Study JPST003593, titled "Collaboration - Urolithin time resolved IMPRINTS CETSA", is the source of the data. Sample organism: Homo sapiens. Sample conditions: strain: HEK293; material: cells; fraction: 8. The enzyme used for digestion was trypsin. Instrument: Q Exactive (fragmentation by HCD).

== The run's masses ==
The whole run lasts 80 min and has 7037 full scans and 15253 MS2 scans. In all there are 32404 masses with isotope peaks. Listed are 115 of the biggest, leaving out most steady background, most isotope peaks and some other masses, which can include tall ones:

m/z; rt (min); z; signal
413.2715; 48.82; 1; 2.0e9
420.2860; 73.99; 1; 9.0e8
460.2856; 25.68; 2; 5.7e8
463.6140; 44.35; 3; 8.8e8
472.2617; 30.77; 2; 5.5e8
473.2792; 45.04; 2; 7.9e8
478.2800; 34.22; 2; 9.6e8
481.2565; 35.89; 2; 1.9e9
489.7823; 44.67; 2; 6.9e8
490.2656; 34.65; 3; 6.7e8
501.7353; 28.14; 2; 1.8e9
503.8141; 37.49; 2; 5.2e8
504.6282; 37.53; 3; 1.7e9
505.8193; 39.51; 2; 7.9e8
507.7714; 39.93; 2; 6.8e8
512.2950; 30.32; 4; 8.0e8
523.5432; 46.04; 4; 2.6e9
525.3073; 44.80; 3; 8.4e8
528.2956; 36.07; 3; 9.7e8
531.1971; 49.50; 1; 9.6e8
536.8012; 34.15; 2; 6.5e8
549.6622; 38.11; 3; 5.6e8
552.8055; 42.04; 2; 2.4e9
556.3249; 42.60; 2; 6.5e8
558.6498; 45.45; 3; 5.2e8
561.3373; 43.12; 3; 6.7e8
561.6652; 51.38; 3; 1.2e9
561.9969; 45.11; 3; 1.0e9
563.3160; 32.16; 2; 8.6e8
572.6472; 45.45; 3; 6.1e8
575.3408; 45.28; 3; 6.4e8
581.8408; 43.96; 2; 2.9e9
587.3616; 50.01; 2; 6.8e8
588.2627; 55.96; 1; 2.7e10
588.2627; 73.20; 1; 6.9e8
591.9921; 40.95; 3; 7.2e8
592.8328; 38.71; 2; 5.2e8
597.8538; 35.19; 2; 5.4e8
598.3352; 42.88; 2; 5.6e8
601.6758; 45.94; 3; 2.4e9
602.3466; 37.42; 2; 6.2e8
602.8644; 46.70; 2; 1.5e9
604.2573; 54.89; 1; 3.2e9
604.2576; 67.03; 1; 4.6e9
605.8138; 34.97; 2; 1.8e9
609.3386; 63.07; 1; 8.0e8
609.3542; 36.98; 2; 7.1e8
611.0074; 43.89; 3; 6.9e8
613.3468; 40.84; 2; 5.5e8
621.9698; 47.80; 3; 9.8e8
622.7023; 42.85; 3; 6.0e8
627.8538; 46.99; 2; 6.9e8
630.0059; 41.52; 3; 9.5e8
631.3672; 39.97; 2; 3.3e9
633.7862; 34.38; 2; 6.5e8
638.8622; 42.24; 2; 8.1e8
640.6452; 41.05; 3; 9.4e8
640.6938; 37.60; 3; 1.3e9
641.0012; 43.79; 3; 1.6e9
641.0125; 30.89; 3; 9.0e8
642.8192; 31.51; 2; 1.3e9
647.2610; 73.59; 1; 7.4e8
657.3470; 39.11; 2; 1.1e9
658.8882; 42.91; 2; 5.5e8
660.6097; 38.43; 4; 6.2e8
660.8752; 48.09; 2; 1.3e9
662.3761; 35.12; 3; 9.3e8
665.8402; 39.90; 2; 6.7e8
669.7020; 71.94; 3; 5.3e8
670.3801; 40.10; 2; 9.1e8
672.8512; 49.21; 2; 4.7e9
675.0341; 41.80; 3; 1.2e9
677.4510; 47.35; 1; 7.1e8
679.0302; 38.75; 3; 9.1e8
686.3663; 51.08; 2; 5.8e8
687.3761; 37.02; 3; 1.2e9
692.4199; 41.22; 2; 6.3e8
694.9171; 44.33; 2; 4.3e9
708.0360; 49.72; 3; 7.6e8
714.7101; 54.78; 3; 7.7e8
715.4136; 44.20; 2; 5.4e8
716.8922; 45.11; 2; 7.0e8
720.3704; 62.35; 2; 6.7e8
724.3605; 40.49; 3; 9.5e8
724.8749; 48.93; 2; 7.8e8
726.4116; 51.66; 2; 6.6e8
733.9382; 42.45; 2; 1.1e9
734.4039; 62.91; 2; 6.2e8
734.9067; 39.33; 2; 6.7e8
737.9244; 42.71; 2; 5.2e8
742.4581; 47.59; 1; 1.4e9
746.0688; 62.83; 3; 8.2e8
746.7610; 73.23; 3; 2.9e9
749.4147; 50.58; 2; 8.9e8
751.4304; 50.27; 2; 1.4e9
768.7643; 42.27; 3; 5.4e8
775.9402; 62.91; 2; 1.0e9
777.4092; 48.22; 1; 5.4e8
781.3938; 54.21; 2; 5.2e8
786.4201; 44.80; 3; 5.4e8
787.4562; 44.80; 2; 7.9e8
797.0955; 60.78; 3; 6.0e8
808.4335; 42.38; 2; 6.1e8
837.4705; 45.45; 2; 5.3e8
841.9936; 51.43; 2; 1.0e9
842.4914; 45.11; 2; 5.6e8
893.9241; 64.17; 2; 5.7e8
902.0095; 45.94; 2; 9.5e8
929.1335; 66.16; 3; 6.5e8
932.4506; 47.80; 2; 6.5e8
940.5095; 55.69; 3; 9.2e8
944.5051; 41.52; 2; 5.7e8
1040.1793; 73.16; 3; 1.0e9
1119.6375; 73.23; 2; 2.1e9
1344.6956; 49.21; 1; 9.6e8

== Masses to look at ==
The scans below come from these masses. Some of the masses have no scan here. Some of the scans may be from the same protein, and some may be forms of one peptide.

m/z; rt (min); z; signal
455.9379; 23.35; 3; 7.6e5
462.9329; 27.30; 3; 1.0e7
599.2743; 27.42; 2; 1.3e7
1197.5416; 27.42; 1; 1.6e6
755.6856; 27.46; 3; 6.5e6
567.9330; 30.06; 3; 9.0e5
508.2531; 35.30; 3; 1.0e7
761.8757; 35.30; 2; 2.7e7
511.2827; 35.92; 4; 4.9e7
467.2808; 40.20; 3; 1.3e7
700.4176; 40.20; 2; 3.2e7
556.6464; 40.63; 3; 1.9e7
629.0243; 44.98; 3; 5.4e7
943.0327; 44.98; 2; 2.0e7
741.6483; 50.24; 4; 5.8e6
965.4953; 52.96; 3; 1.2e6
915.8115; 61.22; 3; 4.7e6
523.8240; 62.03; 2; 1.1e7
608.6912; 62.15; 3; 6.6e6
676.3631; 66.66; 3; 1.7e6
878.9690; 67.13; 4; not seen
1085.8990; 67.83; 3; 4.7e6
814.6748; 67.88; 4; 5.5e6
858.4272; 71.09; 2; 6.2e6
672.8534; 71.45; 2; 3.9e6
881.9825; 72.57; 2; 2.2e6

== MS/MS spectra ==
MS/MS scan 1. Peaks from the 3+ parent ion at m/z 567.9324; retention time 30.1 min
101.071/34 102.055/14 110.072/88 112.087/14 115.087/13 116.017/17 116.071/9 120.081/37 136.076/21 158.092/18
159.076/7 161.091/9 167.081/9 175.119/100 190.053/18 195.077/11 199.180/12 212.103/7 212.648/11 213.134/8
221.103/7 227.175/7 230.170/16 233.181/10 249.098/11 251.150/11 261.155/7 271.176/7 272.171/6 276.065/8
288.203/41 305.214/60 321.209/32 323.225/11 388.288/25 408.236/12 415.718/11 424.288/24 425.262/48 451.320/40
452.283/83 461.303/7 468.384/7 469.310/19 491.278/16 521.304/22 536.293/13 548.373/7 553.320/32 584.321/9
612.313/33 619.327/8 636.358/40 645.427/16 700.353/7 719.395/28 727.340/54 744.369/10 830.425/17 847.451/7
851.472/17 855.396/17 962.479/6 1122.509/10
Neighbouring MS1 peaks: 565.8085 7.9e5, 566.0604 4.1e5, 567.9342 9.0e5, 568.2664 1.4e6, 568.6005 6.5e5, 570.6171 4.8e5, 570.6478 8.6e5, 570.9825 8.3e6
Peptide: (+304.21)-FC(+57.02)DQM(+15.99)M(+15.99)QHLR - almost certain
What each peak is:
Imm-Q	101.071
Imm-H	110.072
Imm-R-NH3	112.087
Imm-F	120.081
y1-NH3	158.092
y1	175.119
y3 2+	213.134
HL internal	251.150
y2-NH3	271.176
C(+57.02)D internal	276.065
y2	288.203
tag ion	305.214
y3-NH3	408.236
a1	424.288
y3	425.262
b1	452.283
y4-NH3	536.293
y4	553.320
a2	584.321
b2	612.313
y5-CH4SO	636.358
y5	700.353
b3	727.340
b4	855.396

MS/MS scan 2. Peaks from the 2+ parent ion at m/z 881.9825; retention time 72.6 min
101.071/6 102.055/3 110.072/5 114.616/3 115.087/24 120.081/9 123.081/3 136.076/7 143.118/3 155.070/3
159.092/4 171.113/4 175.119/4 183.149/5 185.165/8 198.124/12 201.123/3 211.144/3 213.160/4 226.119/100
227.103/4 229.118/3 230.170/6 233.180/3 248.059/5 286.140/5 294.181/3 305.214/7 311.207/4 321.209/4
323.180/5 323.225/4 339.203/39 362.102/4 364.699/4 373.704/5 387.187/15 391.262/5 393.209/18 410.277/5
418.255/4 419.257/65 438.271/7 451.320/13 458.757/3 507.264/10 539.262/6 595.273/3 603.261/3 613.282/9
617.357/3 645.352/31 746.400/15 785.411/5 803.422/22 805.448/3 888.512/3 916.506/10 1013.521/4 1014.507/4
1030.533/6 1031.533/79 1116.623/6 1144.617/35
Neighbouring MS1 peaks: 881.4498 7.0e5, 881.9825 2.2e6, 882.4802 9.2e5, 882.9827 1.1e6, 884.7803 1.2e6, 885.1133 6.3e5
Peptide: (+304.21)-NPETGLDLPQLVY - almost certain
What each peak is:
Imm-Q	101.071
Imm-E	102.055
Imm-Y	136.076
GL-CO internal	143.118
GL internal	171.113
LP-CO internal	183.149
LV-CO internal	185.165
PQ-CO internal	198.124
LD-CO internal	201.123
LP internal	211.144
LV internal	213.160
PQ internal	226.119
PE internal	227.103
LD internal	229.118
GLD internal	286.140
tag ion	305.214
LPQ internal	339.203
TGLD internal	387.187
a1	391.262
b1	419.257
PQLV internal	438.271
PETGLD internal	613.282
a3	617.357
b3	645.352
b4	746.400
b5-H2O	785.411
b5	803.422
a6	888.512
b6	916.506
b7-H2O	1013.521
b7-NH3	1014.507
b7	1031.533
a8	1116.623
b8	1144.617

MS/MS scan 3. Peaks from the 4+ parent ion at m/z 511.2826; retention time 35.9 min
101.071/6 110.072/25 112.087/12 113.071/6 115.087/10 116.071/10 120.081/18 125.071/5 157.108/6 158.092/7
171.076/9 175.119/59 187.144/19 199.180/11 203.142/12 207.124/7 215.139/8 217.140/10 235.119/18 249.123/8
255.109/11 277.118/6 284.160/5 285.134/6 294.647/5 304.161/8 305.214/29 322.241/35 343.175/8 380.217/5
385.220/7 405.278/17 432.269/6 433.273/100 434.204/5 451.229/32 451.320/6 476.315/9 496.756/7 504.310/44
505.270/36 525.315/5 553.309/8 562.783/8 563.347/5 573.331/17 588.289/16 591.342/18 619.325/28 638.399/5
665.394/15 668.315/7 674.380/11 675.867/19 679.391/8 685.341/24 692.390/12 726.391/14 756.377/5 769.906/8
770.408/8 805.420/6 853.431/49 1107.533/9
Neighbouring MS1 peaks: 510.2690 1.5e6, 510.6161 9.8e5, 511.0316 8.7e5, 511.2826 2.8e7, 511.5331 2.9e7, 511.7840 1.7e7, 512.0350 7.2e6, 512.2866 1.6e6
Peptide: (+304.21)-QASTLIDRPAPHFER - almost certain
What each peak is:
Imm-Q	101.071
Imm-H	110.072
Imm-R-NH3	112.087
Imm-F	120.081
y1-H2O	157.108
y1-NH3	158.092
y1	175.119
TL-CO internal	187.144
PH-CO internal	207.124
TL internal	215.139
PH internal	235.119
FE-CO internal	249.123
FE internal	277.118
HF internal	285.134
y4 2+	294.647
y2	304.161
tag ion	305.214
y5 2+	343.175
IDR internal	385.220
a1	405.278
b1	433.273
y3-NH3	434.204
y3	451.229
a2	476.315
y8-NH3 2+	496.756
b2	504.310
y8 2+	505.270
y9 2+	562.783
a3	563.347
b3-H2O	573.331
y4	588.289
b3	591.342
y10 2+	619.325
y5-NH3	668.315
b4-H2O	674.380
y11 2+	675.867
b10 2+	679.391
y5	685.341
b4	692.390
y12 2+	726.391
y6	756.377
y13 2+	769.906
y13 2+ isotope	770.408
y14 2+	805.420
y7	853.431
y9-NH3	1107.533

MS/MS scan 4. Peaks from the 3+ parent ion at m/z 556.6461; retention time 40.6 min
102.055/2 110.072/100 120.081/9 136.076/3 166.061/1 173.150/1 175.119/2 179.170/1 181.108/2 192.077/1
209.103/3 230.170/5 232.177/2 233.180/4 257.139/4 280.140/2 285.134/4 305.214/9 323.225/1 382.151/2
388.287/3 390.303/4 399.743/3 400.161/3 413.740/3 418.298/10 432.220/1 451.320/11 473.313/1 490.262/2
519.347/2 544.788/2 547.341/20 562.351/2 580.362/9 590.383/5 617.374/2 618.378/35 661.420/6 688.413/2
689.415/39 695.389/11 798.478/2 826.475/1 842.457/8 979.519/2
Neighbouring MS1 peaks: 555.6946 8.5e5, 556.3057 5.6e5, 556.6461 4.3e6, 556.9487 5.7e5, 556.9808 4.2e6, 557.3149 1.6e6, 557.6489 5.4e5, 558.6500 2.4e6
Peptide: (+304.21)-LEAAHFDEK(+304.21) - almost certain
What each peak is:
Imm-E	102.055
Imm-H	110.072
Imm-F	120.081
AH-CO internal	181.108
AH internal	209.103
HF-CO internal	257.139
AAH internal	280.140
HF internal	285.134
tag ion	305.214
a1	390.303
HFD internal	400.161
b5 2+	413.740
b1	418.298
y1	451.320
y5 2+	490.262
a2	519.347
b7 2+	544.788
b2	547.341
y2-H2O	562.351
y2	580.362
a3	590.383
b3	618.378
a4	661.420
b4	689.415
y3	695.389
a5	798.478
b5	826.475
y4	842.457
y5	979.519

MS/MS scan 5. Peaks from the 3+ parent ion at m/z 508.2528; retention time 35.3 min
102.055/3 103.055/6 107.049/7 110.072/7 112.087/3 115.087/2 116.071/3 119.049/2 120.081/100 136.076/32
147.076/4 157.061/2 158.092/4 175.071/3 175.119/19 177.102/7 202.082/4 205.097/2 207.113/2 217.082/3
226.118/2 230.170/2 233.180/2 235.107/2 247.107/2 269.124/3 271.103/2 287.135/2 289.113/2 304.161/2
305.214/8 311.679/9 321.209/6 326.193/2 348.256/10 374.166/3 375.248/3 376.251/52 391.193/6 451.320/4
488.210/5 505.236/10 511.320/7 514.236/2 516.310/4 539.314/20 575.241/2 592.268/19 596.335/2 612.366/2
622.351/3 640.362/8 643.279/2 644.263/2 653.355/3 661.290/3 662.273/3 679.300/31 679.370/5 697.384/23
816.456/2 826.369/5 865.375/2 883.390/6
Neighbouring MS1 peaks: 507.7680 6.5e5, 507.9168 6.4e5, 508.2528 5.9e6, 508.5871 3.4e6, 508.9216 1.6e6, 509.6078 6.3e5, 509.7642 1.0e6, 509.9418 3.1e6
Peptide: (+304.21)-AYTGFSSNSER - almost certain
What each peak is:
Imm-E	102.055
Imm-R-NH3	112.087
Imm-F	120.081
Imm-Y	136.076
SS-CO internal	147.076
SS-H2O internal	157.061
y1-NH3	158.092
SS internal	175.071
y1	175.119
GF-CO internal	177.102
SN internal	202.082
GF internal	205.097
FS-CO internal	207.113
SE internal	217.082
FS internal	235.107
SSN-H2O internal	271.103
y2-NH3	287.135
SSN internal	289.113
y2	304.161
tag ion	305.214
a1	348.256
y3-NH3	374.166
b1	376.251
y3	391.193
y4-NH3	488.210
y4	505.236
a2	511.320
b2	539.314
y5-NH3	575.241
y5	592.268
a3	612.366
b3-H2O	622.351
b3	640.362
y6-H2O	661.290
y6-NH3	662.273
y6	679.300
b4-H2O	679.370
b4	697.384
y7	826.369
y8-H2O	865.375
y8	883.390

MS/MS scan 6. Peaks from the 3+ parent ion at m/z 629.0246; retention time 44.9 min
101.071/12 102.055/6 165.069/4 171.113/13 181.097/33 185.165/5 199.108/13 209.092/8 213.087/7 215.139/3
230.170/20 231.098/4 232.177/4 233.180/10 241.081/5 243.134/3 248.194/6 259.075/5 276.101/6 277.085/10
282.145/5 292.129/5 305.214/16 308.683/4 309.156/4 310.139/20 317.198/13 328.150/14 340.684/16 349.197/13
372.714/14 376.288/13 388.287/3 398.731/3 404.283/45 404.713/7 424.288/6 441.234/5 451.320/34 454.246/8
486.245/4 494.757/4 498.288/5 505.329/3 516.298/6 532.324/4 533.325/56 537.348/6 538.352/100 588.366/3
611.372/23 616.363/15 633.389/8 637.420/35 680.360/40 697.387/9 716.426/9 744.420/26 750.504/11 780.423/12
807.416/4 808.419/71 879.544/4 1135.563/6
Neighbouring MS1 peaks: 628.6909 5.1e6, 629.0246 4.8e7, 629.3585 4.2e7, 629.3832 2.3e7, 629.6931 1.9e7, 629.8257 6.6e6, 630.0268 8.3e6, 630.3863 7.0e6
Peptide: (+304.21)-VEM(+15.99)QPTELVSK(+304.21) - almost certain
What each peak is:
Imm-Q	101.071
Imm-E	102.055
PT-CO internal	171.113
PT-H2O internal	181.097
PT internal	199.108
TE-H2O internal	213.087
EL-CO internal	215.139
TE internal	231.098
EL internal	243.134
EM(+15.99)-H2O internal	259.075
M(+15.99)Q internal	276.101
EM(+15.99) internal	277.085
tag ion	305.214
PTE-H2O internal	310.139
PTE internal	328.150
a1	376.288
b1	404.283
PTEL internal	441.234
y1	451.320
a2	505.329
b2	533.325
y2	538.352
b3-CH4SO	616.363
y3	637.420
b3	680.360
b4-CH4SO	744.420
y4	750.504
a4	780.423
b4	808.419
y5	879.544
b7	1135.563

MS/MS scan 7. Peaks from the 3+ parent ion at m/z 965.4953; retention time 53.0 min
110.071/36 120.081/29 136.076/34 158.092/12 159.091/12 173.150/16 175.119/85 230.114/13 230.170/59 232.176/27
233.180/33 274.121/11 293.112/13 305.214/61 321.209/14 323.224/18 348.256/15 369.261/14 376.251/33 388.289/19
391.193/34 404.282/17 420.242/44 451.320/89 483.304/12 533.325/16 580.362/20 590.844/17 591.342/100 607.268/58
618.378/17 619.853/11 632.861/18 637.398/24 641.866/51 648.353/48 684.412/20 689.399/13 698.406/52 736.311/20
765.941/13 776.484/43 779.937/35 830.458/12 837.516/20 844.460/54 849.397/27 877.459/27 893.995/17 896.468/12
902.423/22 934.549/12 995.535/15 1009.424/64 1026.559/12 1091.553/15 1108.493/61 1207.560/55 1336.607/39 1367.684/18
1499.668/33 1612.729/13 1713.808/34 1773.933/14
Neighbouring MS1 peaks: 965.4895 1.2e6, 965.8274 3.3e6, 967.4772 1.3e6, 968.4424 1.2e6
Peptide: (+304.21)-K(+304.21)NNTDTLYEVVC(+57.02)LESESER - almost certain
What each peak is:
Imm-Y	136.076
y1-NH3	158.092
y1	175.119
C(+57.02)L internal	274.121
YE internal	293.112
tag ion	305.214
b1 2+	369.261
y3	391.193
b3 2+	483.304
b5 2+	591.342
y5	607.268
b6-H2O 2+	632.861
b6 2+	641.866
b7-H2O 2+	689.399
b7 2+	698.406
y6	736.311
b8 2+	779.937
b9 2+	844.460
y7	849.397
b10 2+	893.995
y8	1009.424
y9	1108.493
y10	1207.560
y11	1336.607
y12	1499.668
y14	1713.808

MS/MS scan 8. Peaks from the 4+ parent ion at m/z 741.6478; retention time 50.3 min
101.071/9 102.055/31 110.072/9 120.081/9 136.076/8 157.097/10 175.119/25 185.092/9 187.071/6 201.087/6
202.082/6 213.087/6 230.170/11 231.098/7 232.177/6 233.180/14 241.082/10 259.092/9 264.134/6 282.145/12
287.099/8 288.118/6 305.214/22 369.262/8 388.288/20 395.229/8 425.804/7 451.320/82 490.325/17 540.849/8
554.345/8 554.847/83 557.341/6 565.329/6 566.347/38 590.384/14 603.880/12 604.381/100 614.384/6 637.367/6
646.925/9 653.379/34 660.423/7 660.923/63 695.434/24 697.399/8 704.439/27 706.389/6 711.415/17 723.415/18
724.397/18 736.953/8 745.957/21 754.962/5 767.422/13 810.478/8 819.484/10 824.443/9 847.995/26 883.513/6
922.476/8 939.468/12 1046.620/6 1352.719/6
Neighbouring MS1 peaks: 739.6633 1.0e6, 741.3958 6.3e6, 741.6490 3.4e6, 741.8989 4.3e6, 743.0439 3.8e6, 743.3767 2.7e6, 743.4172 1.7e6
Peptide: (+304.21)-K(+304.21)LEEVLSTEGAEEN(+0.98)GNSDK(+304.21) picked at isotope +1 - highly likely
What each peak is:
Imm-E	102.055
EG internal	187.071
AE internal	201.087
NS internal	202.082
TE-H2O internal	213.087
TE internal	231.098
EE-H2O internal	241.082
EE internal	259.092
N(+0.98)GN internal	287.099
TEG internal	288.118
tag ion	305.214
b1 2+	369.262
b2 2+	425.804
y1	451.320
b3 2+	490.325
b4 2+	554.847
y2	566.347
b5 2+	604.381
y3	653.379
b6 2+	660.923
b7-H2O 2+	695.434
b7 2+	704.439
b8-H2O 2+	745.957
b8 2+	754.962
y4	767.422
b9-H2O 2+	810.478
b9 2+	819.484
y5	824.443
b10 2+	847.995
b11 2+	883.513
y6	939.468

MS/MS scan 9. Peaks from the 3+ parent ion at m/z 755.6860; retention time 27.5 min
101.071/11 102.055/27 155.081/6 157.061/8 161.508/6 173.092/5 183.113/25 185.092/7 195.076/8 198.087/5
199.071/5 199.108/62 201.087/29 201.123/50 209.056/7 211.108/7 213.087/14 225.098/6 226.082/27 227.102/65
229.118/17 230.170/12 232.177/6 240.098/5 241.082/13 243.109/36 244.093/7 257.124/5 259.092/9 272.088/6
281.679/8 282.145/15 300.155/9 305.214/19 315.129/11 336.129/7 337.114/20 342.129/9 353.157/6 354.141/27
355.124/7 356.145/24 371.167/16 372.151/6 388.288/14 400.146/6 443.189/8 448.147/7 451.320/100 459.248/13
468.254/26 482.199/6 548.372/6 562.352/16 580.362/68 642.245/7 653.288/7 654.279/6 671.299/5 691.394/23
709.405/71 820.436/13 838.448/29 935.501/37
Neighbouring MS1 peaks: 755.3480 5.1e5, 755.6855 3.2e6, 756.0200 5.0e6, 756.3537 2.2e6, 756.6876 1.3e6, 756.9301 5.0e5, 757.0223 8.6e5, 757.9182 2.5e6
Peptide: EVAENQQNQSSDPEEEK(+304.21) - almost certain
What each peak is:
Imm-Q	101.071
a1	102.055
AE-CO internal	173.092
DP-CO internal	185.092
PE-CO internal	199.108
AE internal	201.087
a2	201.123
b2-H2O	211.108
DP internal	213.087
EN-H2O internal	226.082
PE internal	227.102
b2	229.118
EE-H2O internal	241.082
NQ internal	243.109
EN internal	244.093
QQ internal	257.124
EE internal	259.092
y2-H2O 2+	281.679
b3-H2O	282.145
b3	300.155
tag ion	305.214
AEN internal	315.129
DPE internal	342.129
ENQ-H2O internal	354.141
PEE internal	356.145
NQQ internal	371.167
ENQ internal	372.151
AENQ internal	443.189
y1	451.320
y5-H2O 2+	459.248
y5 2+	468.254
y2-H2O	562.352
y2	580.362
b6-H2O	653.288
b6-NH3	654.279
b6	671.299
y3-H2O	691.394
y3	709.405
y4-H2O	820.436
y4	838.448
y5	935.501

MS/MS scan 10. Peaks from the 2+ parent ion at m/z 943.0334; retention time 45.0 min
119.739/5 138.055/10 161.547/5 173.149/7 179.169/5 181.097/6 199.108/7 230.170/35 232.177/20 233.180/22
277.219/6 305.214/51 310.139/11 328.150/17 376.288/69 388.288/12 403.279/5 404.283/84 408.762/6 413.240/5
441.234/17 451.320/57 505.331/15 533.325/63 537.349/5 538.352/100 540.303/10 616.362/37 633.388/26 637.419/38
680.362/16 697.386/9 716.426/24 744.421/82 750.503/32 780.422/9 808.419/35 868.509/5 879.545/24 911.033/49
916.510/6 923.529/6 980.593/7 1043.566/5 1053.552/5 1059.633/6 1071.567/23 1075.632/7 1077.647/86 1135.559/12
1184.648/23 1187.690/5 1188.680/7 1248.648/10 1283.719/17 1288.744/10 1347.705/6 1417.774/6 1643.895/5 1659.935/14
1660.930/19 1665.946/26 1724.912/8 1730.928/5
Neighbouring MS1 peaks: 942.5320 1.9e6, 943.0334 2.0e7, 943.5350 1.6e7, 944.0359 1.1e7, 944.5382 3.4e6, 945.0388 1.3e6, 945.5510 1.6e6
Same neutral mass as scan 6, at another charge and at about the same time. Recurring here: that scan's b3, b4, b7, y1, y2, y3, y4 and y5.
Peptide: (+304.21)-VEM(+15.99)QPTELVSK(+304.21) - almost certain
What each peak is:
PT-H2O internal	181.097
PT internal	199.108
tag ion	305.214
PTE-H2O internal	310.139
PTE internal	328.150
a1	376.288
b1	404.283
PTEL internal	441.234
y1	451.320
a2	505.331
b2	533.325
y2	538.352
PTELV internal	540.303
b3-CH4SO	616.362
y3	637.419
b3	680.362
b4-CH4SO	744.421
y4	750.503
a4	780.422
b4	808.419
y5	879.545
prec-CH4SO 2+	911.033
y6	980.593
y7-H2O	1059.633
b7-CH4SO	1071.567
y7	1077.647
b7	1135.559
b8-CH4SO	1184.648
y8-H2O	1187.690
y8-NH3	1188.680
b8	1248.648
b9-CH4SO	1283.719
y9-CH4SO	1288.744
b9	1347.705

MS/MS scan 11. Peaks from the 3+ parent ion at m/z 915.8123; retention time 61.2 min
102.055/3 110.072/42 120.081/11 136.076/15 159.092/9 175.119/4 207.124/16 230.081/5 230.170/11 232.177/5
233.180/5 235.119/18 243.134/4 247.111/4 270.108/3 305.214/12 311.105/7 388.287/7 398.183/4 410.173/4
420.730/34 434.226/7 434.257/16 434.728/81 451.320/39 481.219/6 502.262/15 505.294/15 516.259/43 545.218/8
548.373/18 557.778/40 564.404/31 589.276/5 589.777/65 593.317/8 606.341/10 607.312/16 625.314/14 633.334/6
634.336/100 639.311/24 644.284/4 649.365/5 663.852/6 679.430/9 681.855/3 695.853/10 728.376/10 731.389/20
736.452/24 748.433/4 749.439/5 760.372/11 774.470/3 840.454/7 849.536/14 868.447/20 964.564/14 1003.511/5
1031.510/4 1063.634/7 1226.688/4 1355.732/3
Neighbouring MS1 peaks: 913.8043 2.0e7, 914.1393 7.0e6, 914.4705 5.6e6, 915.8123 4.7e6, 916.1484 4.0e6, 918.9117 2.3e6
Peptide: (+304.21)-EAEPHYM(+15.99)VLEYVDLGDLK(+304.21) - almost certain
What each peak is:
Imm-E	102.055
Imm-H	110.072
Imm-Y	136.076
PH-CO internal	207.124
PH internal	235.119
LE internal	243.134
M(+15.99)V internal	247.111
tag ion	305.214
YM(+15.99) internal	311.105
PHY internal	398.183
YM(+15.99)V internal	410.173
b1	434.257
b5 2+	434.728
y1	451.320
b2	505.294
b6 2+	516.259
PHYM(+15.99) internal	545.218
y2	564.404
b7 2+	589.777
a3	606.341
b3	634.336
b8 2+	639.311
PHYM(+15.99)V internal	644.284
y3	679.430
b9 2+	695.853
b4	731.389
y4	736.452
b10 2+	760.372
a5	840.454
y5	849.536
b5	868.447
y6	964.564
a6	1003.511
b6	1031.510
y7	1063.634
y8	1226.688
y9	1355.732

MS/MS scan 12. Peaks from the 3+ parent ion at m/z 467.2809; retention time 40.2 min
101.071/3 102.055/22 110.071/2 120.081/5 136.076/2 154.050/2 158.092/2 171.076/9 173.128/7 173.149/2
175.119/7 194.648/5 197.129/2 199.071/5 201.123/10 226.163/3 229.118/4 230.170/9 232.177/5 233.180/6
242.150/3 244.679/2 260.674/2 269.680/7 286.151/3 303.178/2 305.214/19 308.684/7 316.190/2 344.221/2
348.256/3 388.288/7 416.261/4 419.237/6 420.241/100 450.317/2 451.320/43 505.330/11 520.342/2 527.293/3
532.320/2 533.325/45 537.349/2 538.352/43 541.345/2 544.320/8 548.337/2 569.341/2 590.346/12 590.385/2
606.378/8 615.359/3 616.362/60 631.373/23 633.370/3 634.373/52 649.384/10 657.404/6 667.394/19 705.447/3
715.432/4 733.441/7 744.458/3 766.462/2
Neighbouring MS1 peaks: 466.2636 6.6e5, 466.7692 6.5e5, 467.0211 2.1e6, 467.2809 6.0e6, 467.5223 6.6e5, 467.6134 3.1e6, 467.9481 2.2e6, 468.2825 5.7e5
Peptide: (+304.21)-DITVESK(+304.21) - almost certain
What each peak is:
Imm-E	102.055
TV-CO internal	173.128
TV internal	201.123
y1 2+	226.163
VE internal	229.118
y2-H2O 2+	260.674
y2 2+	269.680
tag ion	305.214
b1	420.241
y1	451.320
a2	505.330
y2-H2O	520.342
b2	533.325
y2	538.352
a3	606.378
b3-H2O	616.362
b3	634.373
y3-H2O	649.384
y3	667.394
a4	705.447
b4-H2O	715.432
b4	733.441
y4	766.462

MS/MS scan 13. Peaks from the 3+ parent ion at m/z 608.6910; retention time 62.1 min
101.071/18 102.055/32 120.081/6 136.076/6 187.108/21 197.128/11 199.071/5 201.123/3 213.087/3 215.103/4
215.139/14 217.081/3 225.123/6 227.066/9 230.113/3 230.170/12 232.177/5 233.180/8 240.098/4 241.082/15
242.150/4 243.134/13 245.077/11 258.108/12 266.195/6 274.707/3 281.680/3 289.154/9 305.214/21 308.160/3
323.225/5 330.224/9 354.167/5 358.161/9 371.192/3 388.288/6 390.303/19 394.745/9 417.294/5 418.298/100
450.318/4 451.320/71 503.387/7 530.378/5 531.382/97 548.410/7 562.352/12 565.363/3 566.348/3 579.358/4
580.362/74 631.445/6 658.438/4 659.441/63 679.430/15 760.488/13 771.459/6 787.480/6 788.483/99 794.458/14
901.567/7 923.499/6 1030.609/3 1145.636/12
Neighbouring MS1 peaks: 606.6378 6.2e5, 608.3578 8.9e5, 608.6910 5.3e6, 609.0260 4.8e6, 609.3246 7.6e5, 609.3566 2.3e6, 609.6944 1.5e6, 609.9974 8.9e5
Peptide: (+304.21)-LIQELEDVEK(+304.21) - almost certain
What each peak is:
Imm-Q	101.071
Imm-E	102.055
DV-CO internal	187.108
DV internal	215.103
EL-CO internal	215.139
ED-CO internal	217.081
EL-H2O internal	225.123
ED-H2O internal	227.066
QE-CO internal	230.113
QE-H2O internal	240.098
IQ internal	242.150
EL internal	243.134
ED internal	245.077
QE internal	258.108
y2-H2O 2+	281.680
tag ion	305.214
LED internal	358.161
IQE internal	371.192
a1	390.303
b1	418.298
y1	451.320
a2	503.387
b2	531.382
y2-H2O	562.352
y2	580.362
a3	631.445
b3	659.441
y3	679.430
a4	760.488
b4-NH3	771.459
b4	788.483
y4	794.458
b5	901.567
y5	923.499
b6	1030.609
b7	1145.636

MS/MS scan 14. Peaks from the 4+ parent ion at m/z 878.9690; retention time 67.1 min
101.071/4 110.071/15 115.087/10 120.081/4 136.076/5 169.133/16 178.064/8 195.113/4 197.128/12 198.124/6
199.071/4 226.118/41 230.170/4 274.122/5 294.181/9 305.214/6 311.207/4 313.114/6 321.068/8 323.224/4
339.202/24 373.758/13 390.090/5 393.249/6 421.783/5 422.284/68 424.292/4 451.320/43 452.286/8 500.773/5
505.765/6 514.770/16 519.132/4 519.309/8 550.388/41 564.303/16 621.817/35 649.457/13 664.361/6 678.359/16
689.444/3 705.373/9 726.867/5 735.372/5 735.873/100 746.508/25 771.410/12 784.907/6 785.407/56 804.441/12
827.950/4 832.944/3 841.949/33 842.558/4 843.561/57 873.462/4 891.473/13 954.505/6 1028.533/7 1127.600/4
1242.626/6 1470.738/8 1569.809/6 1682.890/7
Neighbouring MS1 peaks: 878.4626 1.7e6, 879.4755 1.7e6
Peptide: (+304.21)-VN(+0.98)GEVSHVDIDVLPQIIC(+57.02)C(+57.02)SEPPVVK(+304.21) - almost certain
What each peak is:
Imm-Q	101.071
Imm-H	110.071
PV-CO internal	169.133
PP internal	195.113
PV internal	197.128
PQ-CO internal	198.124
PQ internal	226.118
IC(+57.02) internal	274.122
PPV internal	294.181
tag ion	305.214
C(+57.02)C(+57.02) internal	321.068
LPQ internal	339.202
y4 2+	373.758
PPVV internal	393.249
y5 2+	422.284
y1	451.320
LPQI internal	452.286
b7-H2O 2+	505.765
b7 2+	514.770
b2	519.309
y2	550.388
b8 2+	564.303
b9 2+	621.817
y3	649.457
b10 2+	678.359
b4	705.373
b11-H2O 2+	726.867
b11 2+	735.873
y4	746.508
b12 2+	785.407
b5	804.441
b13-H2O 2+	832.944
b13 2+	841.949
y5	843.561
b6-H2O	873.462
b6	891.473
b15 2+	954.505
b7	1028.533
b8	1127.600
b9	1242.626
b11	1470.738
b12	1569.809
b13	1682.890

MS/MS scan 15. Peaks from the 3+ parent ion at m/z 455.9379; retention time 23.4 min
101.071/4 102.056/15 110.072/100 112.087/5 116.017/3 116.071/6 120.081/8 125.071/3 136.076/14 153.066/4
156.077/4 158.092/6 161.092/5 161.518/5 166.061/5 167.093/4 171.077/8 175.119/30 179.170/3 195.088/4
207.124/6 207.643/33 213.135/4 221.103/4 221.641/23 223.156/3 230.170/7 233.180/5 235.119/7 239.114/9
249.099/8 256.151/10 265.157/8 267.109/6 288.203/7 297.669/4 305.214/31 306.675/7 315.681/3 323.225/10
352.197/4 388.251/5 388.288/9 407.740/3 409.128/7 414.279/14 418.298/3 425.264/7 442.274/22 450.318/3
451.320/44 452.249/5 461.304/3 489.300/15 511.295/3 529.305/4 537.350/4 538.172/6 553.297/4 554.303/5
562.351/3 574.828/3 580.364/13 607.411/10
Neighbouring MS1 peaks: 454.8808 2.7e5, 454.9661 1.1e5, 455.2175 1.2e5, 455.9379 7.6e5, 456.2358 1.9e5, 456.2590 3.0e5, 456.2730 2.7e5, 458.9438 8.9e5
Peptide: (+304.21)-HSTEGVK(+304.21) - highly likely
What each peak is:
Imm-E	102.056
Imm-H	110.072
b1 2+	221.641
b2-H2O 2+	256.151
b2 2+	265.157
tag ion	305.214
b3-H2O 2+	306.675
b3 2+	315.681
a1	414.279
b1	442.274
y1	451.320
b2-H2O	511.295
b2	529.305
y3	607.411

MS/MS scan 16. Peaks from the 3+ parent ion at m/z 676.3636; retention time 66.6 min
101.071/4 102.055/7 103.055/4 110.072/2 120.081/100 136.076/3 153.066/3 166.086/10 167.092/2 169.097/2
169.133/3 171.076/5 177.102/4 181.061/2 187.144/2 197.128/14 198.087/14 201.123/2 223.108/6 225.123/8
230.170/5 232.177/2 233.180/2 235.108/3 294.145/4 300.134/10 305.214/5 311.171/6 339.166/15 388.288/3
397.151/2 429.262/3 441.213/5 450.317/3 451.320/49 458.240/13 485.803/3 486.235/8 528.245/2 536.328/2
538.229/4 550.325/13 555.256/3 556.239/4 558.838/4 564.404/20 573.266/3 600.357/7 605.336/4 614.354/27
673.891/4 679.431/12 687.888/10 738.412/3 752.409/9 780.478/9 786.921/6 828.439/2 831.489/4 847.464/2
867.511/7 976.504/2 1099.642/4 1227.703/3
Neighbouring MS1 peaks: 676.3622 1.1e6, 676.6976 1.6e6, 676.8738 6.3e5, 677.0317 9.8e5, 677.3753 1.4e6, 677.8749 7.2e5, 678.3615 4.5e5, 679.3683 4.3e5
Peptide: (+304.21)-VRPAELEQFESTIGF - almost certain
What each peak is:
Imm-Q	101.071
Imm-E	102.055
Imm-F	120.081
y1	166.086
y2	223.108
tag ion	305.214
b5 2+	429.262
b6 2+	485.803
b7 2+	550.325
b8 2+	614.354
b9 2+	687.888
b10 2+	752.409
b11-H2O 2+	786.921
b7	1099.642
b8	1227.703

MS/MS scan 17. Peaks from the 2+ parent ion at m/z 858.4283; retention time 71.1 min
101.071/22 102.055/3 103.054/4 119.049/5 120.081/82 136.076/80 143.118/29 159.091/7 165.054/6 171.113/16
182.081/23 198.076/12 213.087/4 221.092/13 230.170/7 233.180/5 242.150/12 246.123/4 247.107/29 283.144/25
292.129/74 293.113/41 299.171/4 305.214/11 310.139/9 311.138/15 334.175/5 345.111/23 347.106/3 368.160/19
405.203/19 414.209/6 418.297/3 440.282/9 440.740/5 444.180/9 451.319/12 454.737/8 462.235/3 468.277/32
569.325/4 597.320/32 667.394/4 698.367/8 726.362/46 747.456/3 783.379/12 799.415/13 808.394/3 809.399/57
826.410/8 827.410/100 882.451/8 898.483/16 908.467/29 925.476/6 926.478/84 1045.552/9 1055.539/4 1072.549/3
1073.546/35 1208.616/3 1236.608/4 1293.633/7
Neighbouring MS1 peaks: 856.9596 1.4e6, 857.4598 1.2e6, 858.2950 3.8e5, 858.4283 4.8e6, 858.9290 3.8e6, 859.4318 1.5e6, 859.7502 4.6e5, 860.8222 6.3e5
Peptide: (+304.21)-YEETVFYGLQY - almost certain
What each peak is:
Imm-Q	101.071
Imm-E	102.055
Imm-F	120.081
Imm-Y	136.076
GL-CO internal	143.118
GL internal	171.113
y1	182.081
YG internal	221.092
LQ internal	242.150
FY-CO internal	283.144
y2-H2O	292.129
y2-NH3	293.113
GLQ internal	299.171
tag ion	305.214
y2	310.139
FY internal	311.138
YGL internal	334.175
FYG internal	368.160
a1	440.282
y4-H2O	462.235
b1	468.277
a2	569.325
b2	597.320
a3	698.367
b3	726.362
a4	799.415
b4-H2O	809.399
b4	827.410
a5	898.483
b5-H2O	908.467
b5	926.478
a6	1045.552
b6-H2O	1055.539
b6	1073.546
a7	1208.616
b7	1236.608
b8	1293.633

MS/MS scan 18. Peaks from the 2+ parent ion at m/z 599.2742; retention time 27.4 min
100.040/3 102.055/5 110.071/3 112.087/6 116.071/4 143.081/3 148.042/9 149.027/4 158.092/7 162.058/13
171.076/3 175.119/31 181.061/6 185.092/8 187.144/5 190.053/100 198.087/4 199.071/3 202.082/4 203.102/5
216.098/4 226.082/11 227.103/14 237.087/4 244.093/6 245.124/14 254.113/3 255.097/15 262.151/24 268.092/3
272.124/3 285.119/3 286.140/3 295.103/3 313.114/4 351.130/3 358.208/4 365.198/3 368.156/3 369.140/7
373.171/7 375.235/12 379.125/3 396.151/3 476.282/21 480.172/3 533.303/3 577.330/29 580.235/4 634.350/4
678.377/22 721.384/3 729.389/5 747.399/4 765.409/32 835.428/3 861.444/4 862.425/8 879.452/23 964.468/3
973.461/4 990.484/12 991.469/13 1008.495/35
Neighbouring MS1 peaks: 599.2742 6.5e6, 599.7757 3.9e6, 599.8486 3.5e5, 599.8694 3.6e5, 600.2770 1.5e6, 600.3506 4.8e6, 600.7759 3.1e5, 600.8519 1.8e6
Peptide: (+42.01)-M(+15.99)ENSTTTISR - almost certain
What each peak is:
Imm-E	102.055
Imm-R-NH3	112.087
y1-NH3	158.092
a1	162.058
y1	175.119
TT-H2O internal	185.092
b1	190.053
NS internal	202.082
TT internal	203.102
EN-CO internal	216.098
EN-H2O internal	226.082
EN internal	244.093
y2-NH3	245.124
b2-CH4SO	255.097
y2	262.151
y3-NH3	358.208
b3-CH4SO	369.140
y3	375.235
y4	476.282
y5	577.330
y6	678.377
y7-H2O	747.399
y7	765.409
y8-H2O	861.444
y8-NH3	862.425
y8	879.452
y9-H2O	990.484
y9-NH3	991.469
y9	1008.495

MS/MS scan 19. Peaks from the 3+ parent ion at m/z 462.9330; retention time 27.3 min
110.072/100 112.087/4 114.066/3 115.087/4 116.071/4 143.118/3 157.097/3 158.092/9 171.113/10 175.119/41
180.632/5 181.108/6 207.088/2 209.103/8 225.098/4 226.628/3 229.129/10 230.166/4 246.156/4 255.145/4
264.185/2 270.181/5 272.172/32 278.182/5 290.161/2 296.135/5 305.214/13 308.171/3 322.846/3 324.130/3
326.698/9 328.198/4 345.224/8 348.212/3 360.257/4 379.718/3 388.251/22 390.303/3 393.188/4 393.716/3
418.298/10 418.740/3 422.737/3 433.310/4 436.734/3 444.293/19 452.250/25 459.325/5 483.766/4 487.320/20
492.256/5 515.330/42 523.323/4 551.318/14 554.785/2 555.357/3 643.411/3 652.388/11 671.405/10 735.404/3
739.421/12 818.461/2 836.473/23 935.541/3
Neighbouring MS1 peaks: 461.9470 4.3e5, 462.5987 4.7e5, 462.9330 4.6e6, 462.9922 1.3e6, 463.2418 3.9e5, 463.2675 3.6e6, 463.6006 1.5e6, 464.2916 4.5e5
Peptide: unknown

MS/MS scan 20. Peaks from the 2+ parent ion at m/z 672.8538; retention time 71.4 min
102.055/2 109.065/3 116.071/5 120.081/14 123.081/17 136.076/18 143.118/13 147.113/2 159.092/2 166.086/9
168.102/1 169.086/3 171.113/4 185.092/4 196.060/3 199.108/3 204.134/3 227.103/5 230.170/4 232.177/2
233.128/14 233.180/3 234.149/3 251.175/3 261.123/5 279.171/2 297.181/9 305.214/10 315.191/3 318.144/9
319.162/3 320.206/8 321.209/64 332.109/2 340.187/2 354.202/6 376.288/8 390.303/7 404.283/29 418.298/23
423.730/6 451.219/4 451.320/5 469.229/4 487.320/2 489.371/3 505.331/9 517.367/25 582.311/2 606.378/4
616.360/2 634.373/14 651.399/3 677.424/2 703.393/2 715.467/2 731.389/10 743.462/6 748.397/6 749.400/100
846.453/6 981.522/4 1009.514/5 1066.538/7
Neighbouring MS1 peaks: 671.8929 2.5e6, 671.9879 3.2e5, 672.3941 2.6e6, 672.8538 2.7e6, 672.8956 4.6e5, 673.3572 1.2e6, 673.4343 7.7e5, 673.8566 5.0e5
Peptide: (+304.21)-LSEDPYGIF - almost certain
What each peak is:
Imm-E	102.055
Imm-F	120.081
Imm-Y	136.076
GI-CO internal	143.118
y1	166.086
GI internal	171.113
PY-CO internal	233.128
PY internal	261.123
y2	279.171
tag ion	305.214
PYG internal	318.144
SED internal	332.109
a1	390.303
b1	418.298
b2-H2O	487.320
b2	505.331
a3	606.378
b3-H2O	616.360
b3	634.373
b4-H2O	731.389
b4	749.400
b5	846.453
a6	981.522
b6	1009.514
b7	1066.538

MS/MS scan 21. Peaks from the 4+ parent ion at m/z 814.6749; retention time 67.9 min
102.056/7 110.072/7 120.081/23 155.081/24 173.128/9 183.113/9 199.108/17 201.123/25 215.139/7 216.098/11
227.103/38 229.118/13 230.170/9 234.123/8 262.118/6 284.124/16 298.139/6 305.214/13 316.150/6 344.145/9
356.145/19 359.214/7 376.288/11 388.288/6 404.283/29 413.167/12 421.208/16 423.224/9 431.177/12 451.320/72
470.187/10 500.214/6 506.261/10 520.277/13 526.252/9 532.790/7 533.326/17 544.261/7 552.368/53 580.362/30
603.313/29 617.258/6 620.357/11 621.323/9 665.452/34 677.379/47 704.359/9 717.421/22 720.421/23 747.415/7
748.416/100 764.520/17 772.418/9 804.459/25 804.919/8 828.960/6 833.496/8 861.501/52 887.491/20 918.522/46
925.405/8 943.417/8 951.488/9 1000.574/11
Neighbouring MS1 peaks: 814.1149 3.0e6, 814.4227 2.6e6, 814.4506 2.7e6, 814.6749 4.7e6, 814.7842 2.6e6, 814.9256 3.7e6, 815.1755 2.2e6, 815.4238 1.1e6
Peptide: (+304.21)-VESGALGPEENFLSLDDILM(+15.99)SHEK(+304.21) picked at isotope +1 - almost certain
What each peak is:
Imm-E	102.056
Imm-H	110.072
Imm-F	120.081
GP internal	155.081
LS-CO internal	173.128
LS-H2O internal	183.113
PE-CO internal	199.108
LS internal	201.123
SGA internal	216.098
PE internal	227.103
LD internal	229.118
NF-CO internal	234.123
NF internal	262.118
GPE internal	284.124
SLD-H2O internal	298.139
tag ion	305.214
SLD internal	316.150
LDD internal	344.145
PEE internal	356.145
y3 2+	359.214
a1	376.288
b1	404.283
GPEE internal	413.167
SLDD internal	431.177
y1	451.320
PEEN internal	470.187
y6 2+	532.790
b2	533.326
y2	580.362
PEENF internal	617.258
b3	620.357
b4	677.379
y9 2+	704.359
y3	717.421
a5	720.421
b5	748.416
y4	804.459
b6	861.501
y5-CH4SO	887.491
b7	918.522
y5	951.488
y6-CH4SO	1000.574

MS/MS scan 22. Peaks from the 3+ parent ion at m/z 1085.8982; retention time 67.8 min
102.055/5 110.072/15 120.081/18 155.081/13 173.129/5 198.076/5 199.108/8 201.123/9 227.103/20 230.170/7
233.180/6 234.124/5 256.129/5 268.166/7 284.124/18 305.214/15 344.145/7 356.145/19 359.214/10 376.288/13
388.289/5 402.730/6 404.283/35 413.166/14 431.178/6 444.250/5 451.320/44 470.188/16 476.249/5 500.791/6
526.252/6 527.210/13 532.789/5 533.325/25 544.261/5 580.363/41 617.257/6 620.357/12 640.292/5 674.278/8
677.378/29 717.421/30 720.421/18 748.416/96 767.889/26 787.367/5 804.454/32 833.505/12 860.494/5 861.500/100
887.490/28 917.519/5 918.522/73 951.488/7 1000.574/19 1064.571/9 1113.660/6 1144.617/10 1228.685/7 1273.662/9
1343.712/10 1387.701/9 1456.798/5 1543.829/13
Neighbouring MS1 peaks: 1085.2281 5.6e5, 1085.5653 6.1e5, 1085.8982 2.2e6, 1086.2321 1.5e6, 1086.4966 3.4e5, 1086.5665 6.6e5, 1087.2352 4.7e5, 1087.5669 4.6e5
Peptide: (+304.21)-VESGALGPEENFLSLDDILM(+15.99)SHEK(+304.21) picked at isotope +1 - almost certain
What each peak is:
Imm-E	102.055
Imm-H	110.072
Imm-F	120.081
GP internal	155.081
LS-CO internal	173.129
PE-CO internal	199.108
LS internal	201.123
PE internal	227.103
LGP internal	268.166
GPE internal	284.124
tag ion	305.214
LDD internal	344.145
PEE internal	356.145
y3 2+	359.214
a1	376.288
y4 2+	402.730
b1	404.283
GPEE internal	413.166
SLDD internal	431.178
y5-CH4SO 2+	444.250
y1	451.320
PEEN internal	470.188
y5 2+	476.249
y6-CH4SO 2+	500.791
y6 2+	532.789
b2	533.325
y2	580.363
PEENF internal	617.257
b3	620.357
b4	677.378
y3	717.421
a5	720.421
b5	748.416
y4	804.454
a6	833.505
b6	861.500
y5-CH4SO	887.490
b7	918.522
y5	951.488
y6-CH4SO	1000.574
y6	1064.571
y7-CH4SO	1113.660
b9	1144.617
y8-CH4SO	1228.685
b10	1273.662
y9-CH4SO	1343.712
b11	1387.701
y10-CH4SO	1456.798
y11-CH4SO	1543.829

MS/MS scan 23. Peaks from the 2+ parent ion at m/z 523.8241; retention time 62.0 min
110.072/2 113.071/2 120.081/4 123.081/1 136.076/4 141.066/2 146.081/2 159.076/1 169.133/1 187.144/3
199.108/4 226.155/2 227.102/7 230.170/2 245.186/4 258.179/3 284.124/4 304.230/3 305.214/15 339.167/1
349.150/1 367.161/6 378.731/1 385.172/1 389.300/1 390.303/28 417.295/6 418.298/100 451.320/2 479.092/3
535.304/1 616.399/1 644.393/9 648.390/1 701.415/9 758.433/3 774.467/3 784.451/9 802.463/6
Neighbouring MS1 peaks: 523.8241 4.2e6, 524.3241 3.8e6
Peptide: (+304.21)-IPEGTIL - highly likely
What each peak is:
GT-H2O internal	141.066
GT internal	159.076
PE-CO internal	199.108
PE internal	227.102
y2	245.186
PEG internal	284.124
tag ion	305.214
PEGT internal	385.172
a1	390.303
b1	418.298
a3	616.399
b3	644.393
b4	701.415
a5	774.467
b5-H2O	784.451
b5	802.463

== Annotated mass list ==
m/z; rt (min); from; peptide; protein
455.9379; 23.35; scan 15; (+304.21)-HSTEGVK(+304.21); PAPOLA
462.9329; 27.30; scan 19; unlabelled; -
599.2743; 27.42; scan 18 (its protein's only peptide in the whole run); (+42.01)-M(+15.99)ENSTTTISR; PLS1 (rests on one peptide)
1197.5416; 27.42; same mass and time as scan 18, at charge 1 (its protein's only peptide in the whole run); (+42.01)-M(+15.99)ENSTTTISR; PLS1 (rests on one peptide)
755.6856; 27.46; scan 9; EVAENQQNQSSDPEEEK(+304.21); EPB41L2
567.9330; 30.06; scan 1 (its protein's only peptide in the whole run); (+304.21)-FC(+57.02)DQM(+15.99)M(+15.99)QHLR; TRRAP (rests on one peptide)
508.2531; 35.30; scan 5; (+304.21)-AYTGFSSNSER; PPM1G
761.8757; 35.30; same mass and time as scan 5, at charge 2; (+304.21)-AYTGFSSNSER; PPM1G
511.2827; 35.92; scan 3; (+304.21)-QASTLIDRPAPHFER; EPB41L2
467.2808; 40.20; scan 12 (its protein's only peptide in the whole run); (+304.21)-DITVESK(+304.21); TSNAX (rests on one peptide)
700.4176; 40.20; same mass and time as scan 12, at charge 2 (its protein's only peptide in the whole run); (+304.21)-DITVESK(+304.21); TSNAX (rests on one peptide)
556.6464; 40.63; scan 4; (+304.21)-LEAAHFDEK(+304.21); DDX49
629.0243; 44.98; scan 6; (+304.21)-VEM(+15.99)QPTELVSK(+304.21); EPB41L2
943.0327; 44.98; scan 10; (+304.21)-VEM(+15.99)QPTELVSK(+304.21); EPB41L2
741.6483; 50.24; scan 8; (+304.21)-K(+304.21)LEEVLSTEGAEEN(+0.98)GNSDK(+304.21) picked at isotope +1; PPM1G
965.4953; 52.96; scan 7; (+304.21)-K(+304.21)NNTDTLYEVVC(+57.02)LESESER; RABGAP1
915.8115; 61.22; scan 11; (+304.21)-EAEPHYM(+15.99)VLEYVDLGDLK(+304.21); PTK7
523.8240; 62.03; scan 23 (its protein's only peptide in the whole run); (+304.21)-IPEGTIL; NANS (rests on one peptide)
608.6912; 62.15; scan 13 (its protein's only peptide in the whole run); (+304.21)-LIQELEDVEK(+304.21); BECN1 (rests on one peptide)
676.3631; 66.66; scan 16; (+304.21)-VRPAELEQFESTIGF; EPB41L2
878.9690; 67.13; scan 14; (+304.21)-VN(+0.98)GEVSHVDIDVLPQIIC(+57.02)C(+57.02)SEPPVVK(+304.21); EPB41L2
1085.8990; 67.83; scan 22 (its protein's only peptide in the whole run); (+304.21)-VESGALGPEENFLSLDDILM(+15.99)SHEK(+304.21) picked at isotope +1; GINS3 (rests on one peptide)
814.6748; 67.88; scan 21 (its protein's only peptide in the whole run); (+304.21)-VESGALGPEENFLSLDDILM(+15.99)SHEK(+304.21) picked at isotope +1; GINS3 (rests on one peptide)
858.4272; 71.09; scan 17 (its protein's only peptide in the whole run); (+304.21)-YEETVFYGLQY; NAMPT (rests on one peptide)
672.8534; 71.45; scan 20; (+304.21)-LSEDPYGIF; DDX49
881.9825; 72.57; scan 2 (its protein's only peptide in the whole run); (+304.21)-NPETGLDLPQLVY; INPP1 (rests on one peptide)

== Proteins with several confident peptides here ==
- Scans 3, 6, 9, 10, 14 and 16: 5 peptides of Band 4.1-like protein 2 (EPB41L2, O43491). These scans cover residues 29-45, 161-171, 459-473, 527-541 and 849-874 of its 1005 residues.
- Scans 4 and 20: 2 peptides of Probable ATP-dependent RNA helicase DDX49 (DDX49, Q9Y6V7). These scans cover residues 64-72 and 399-407 of its 483 residues.
- Scans 5 and 8: 2 peptides of Protein phosphatase 1G (PPM1G, O15355). These scans cover residues 210-220 and 521-539 of its 546 residues.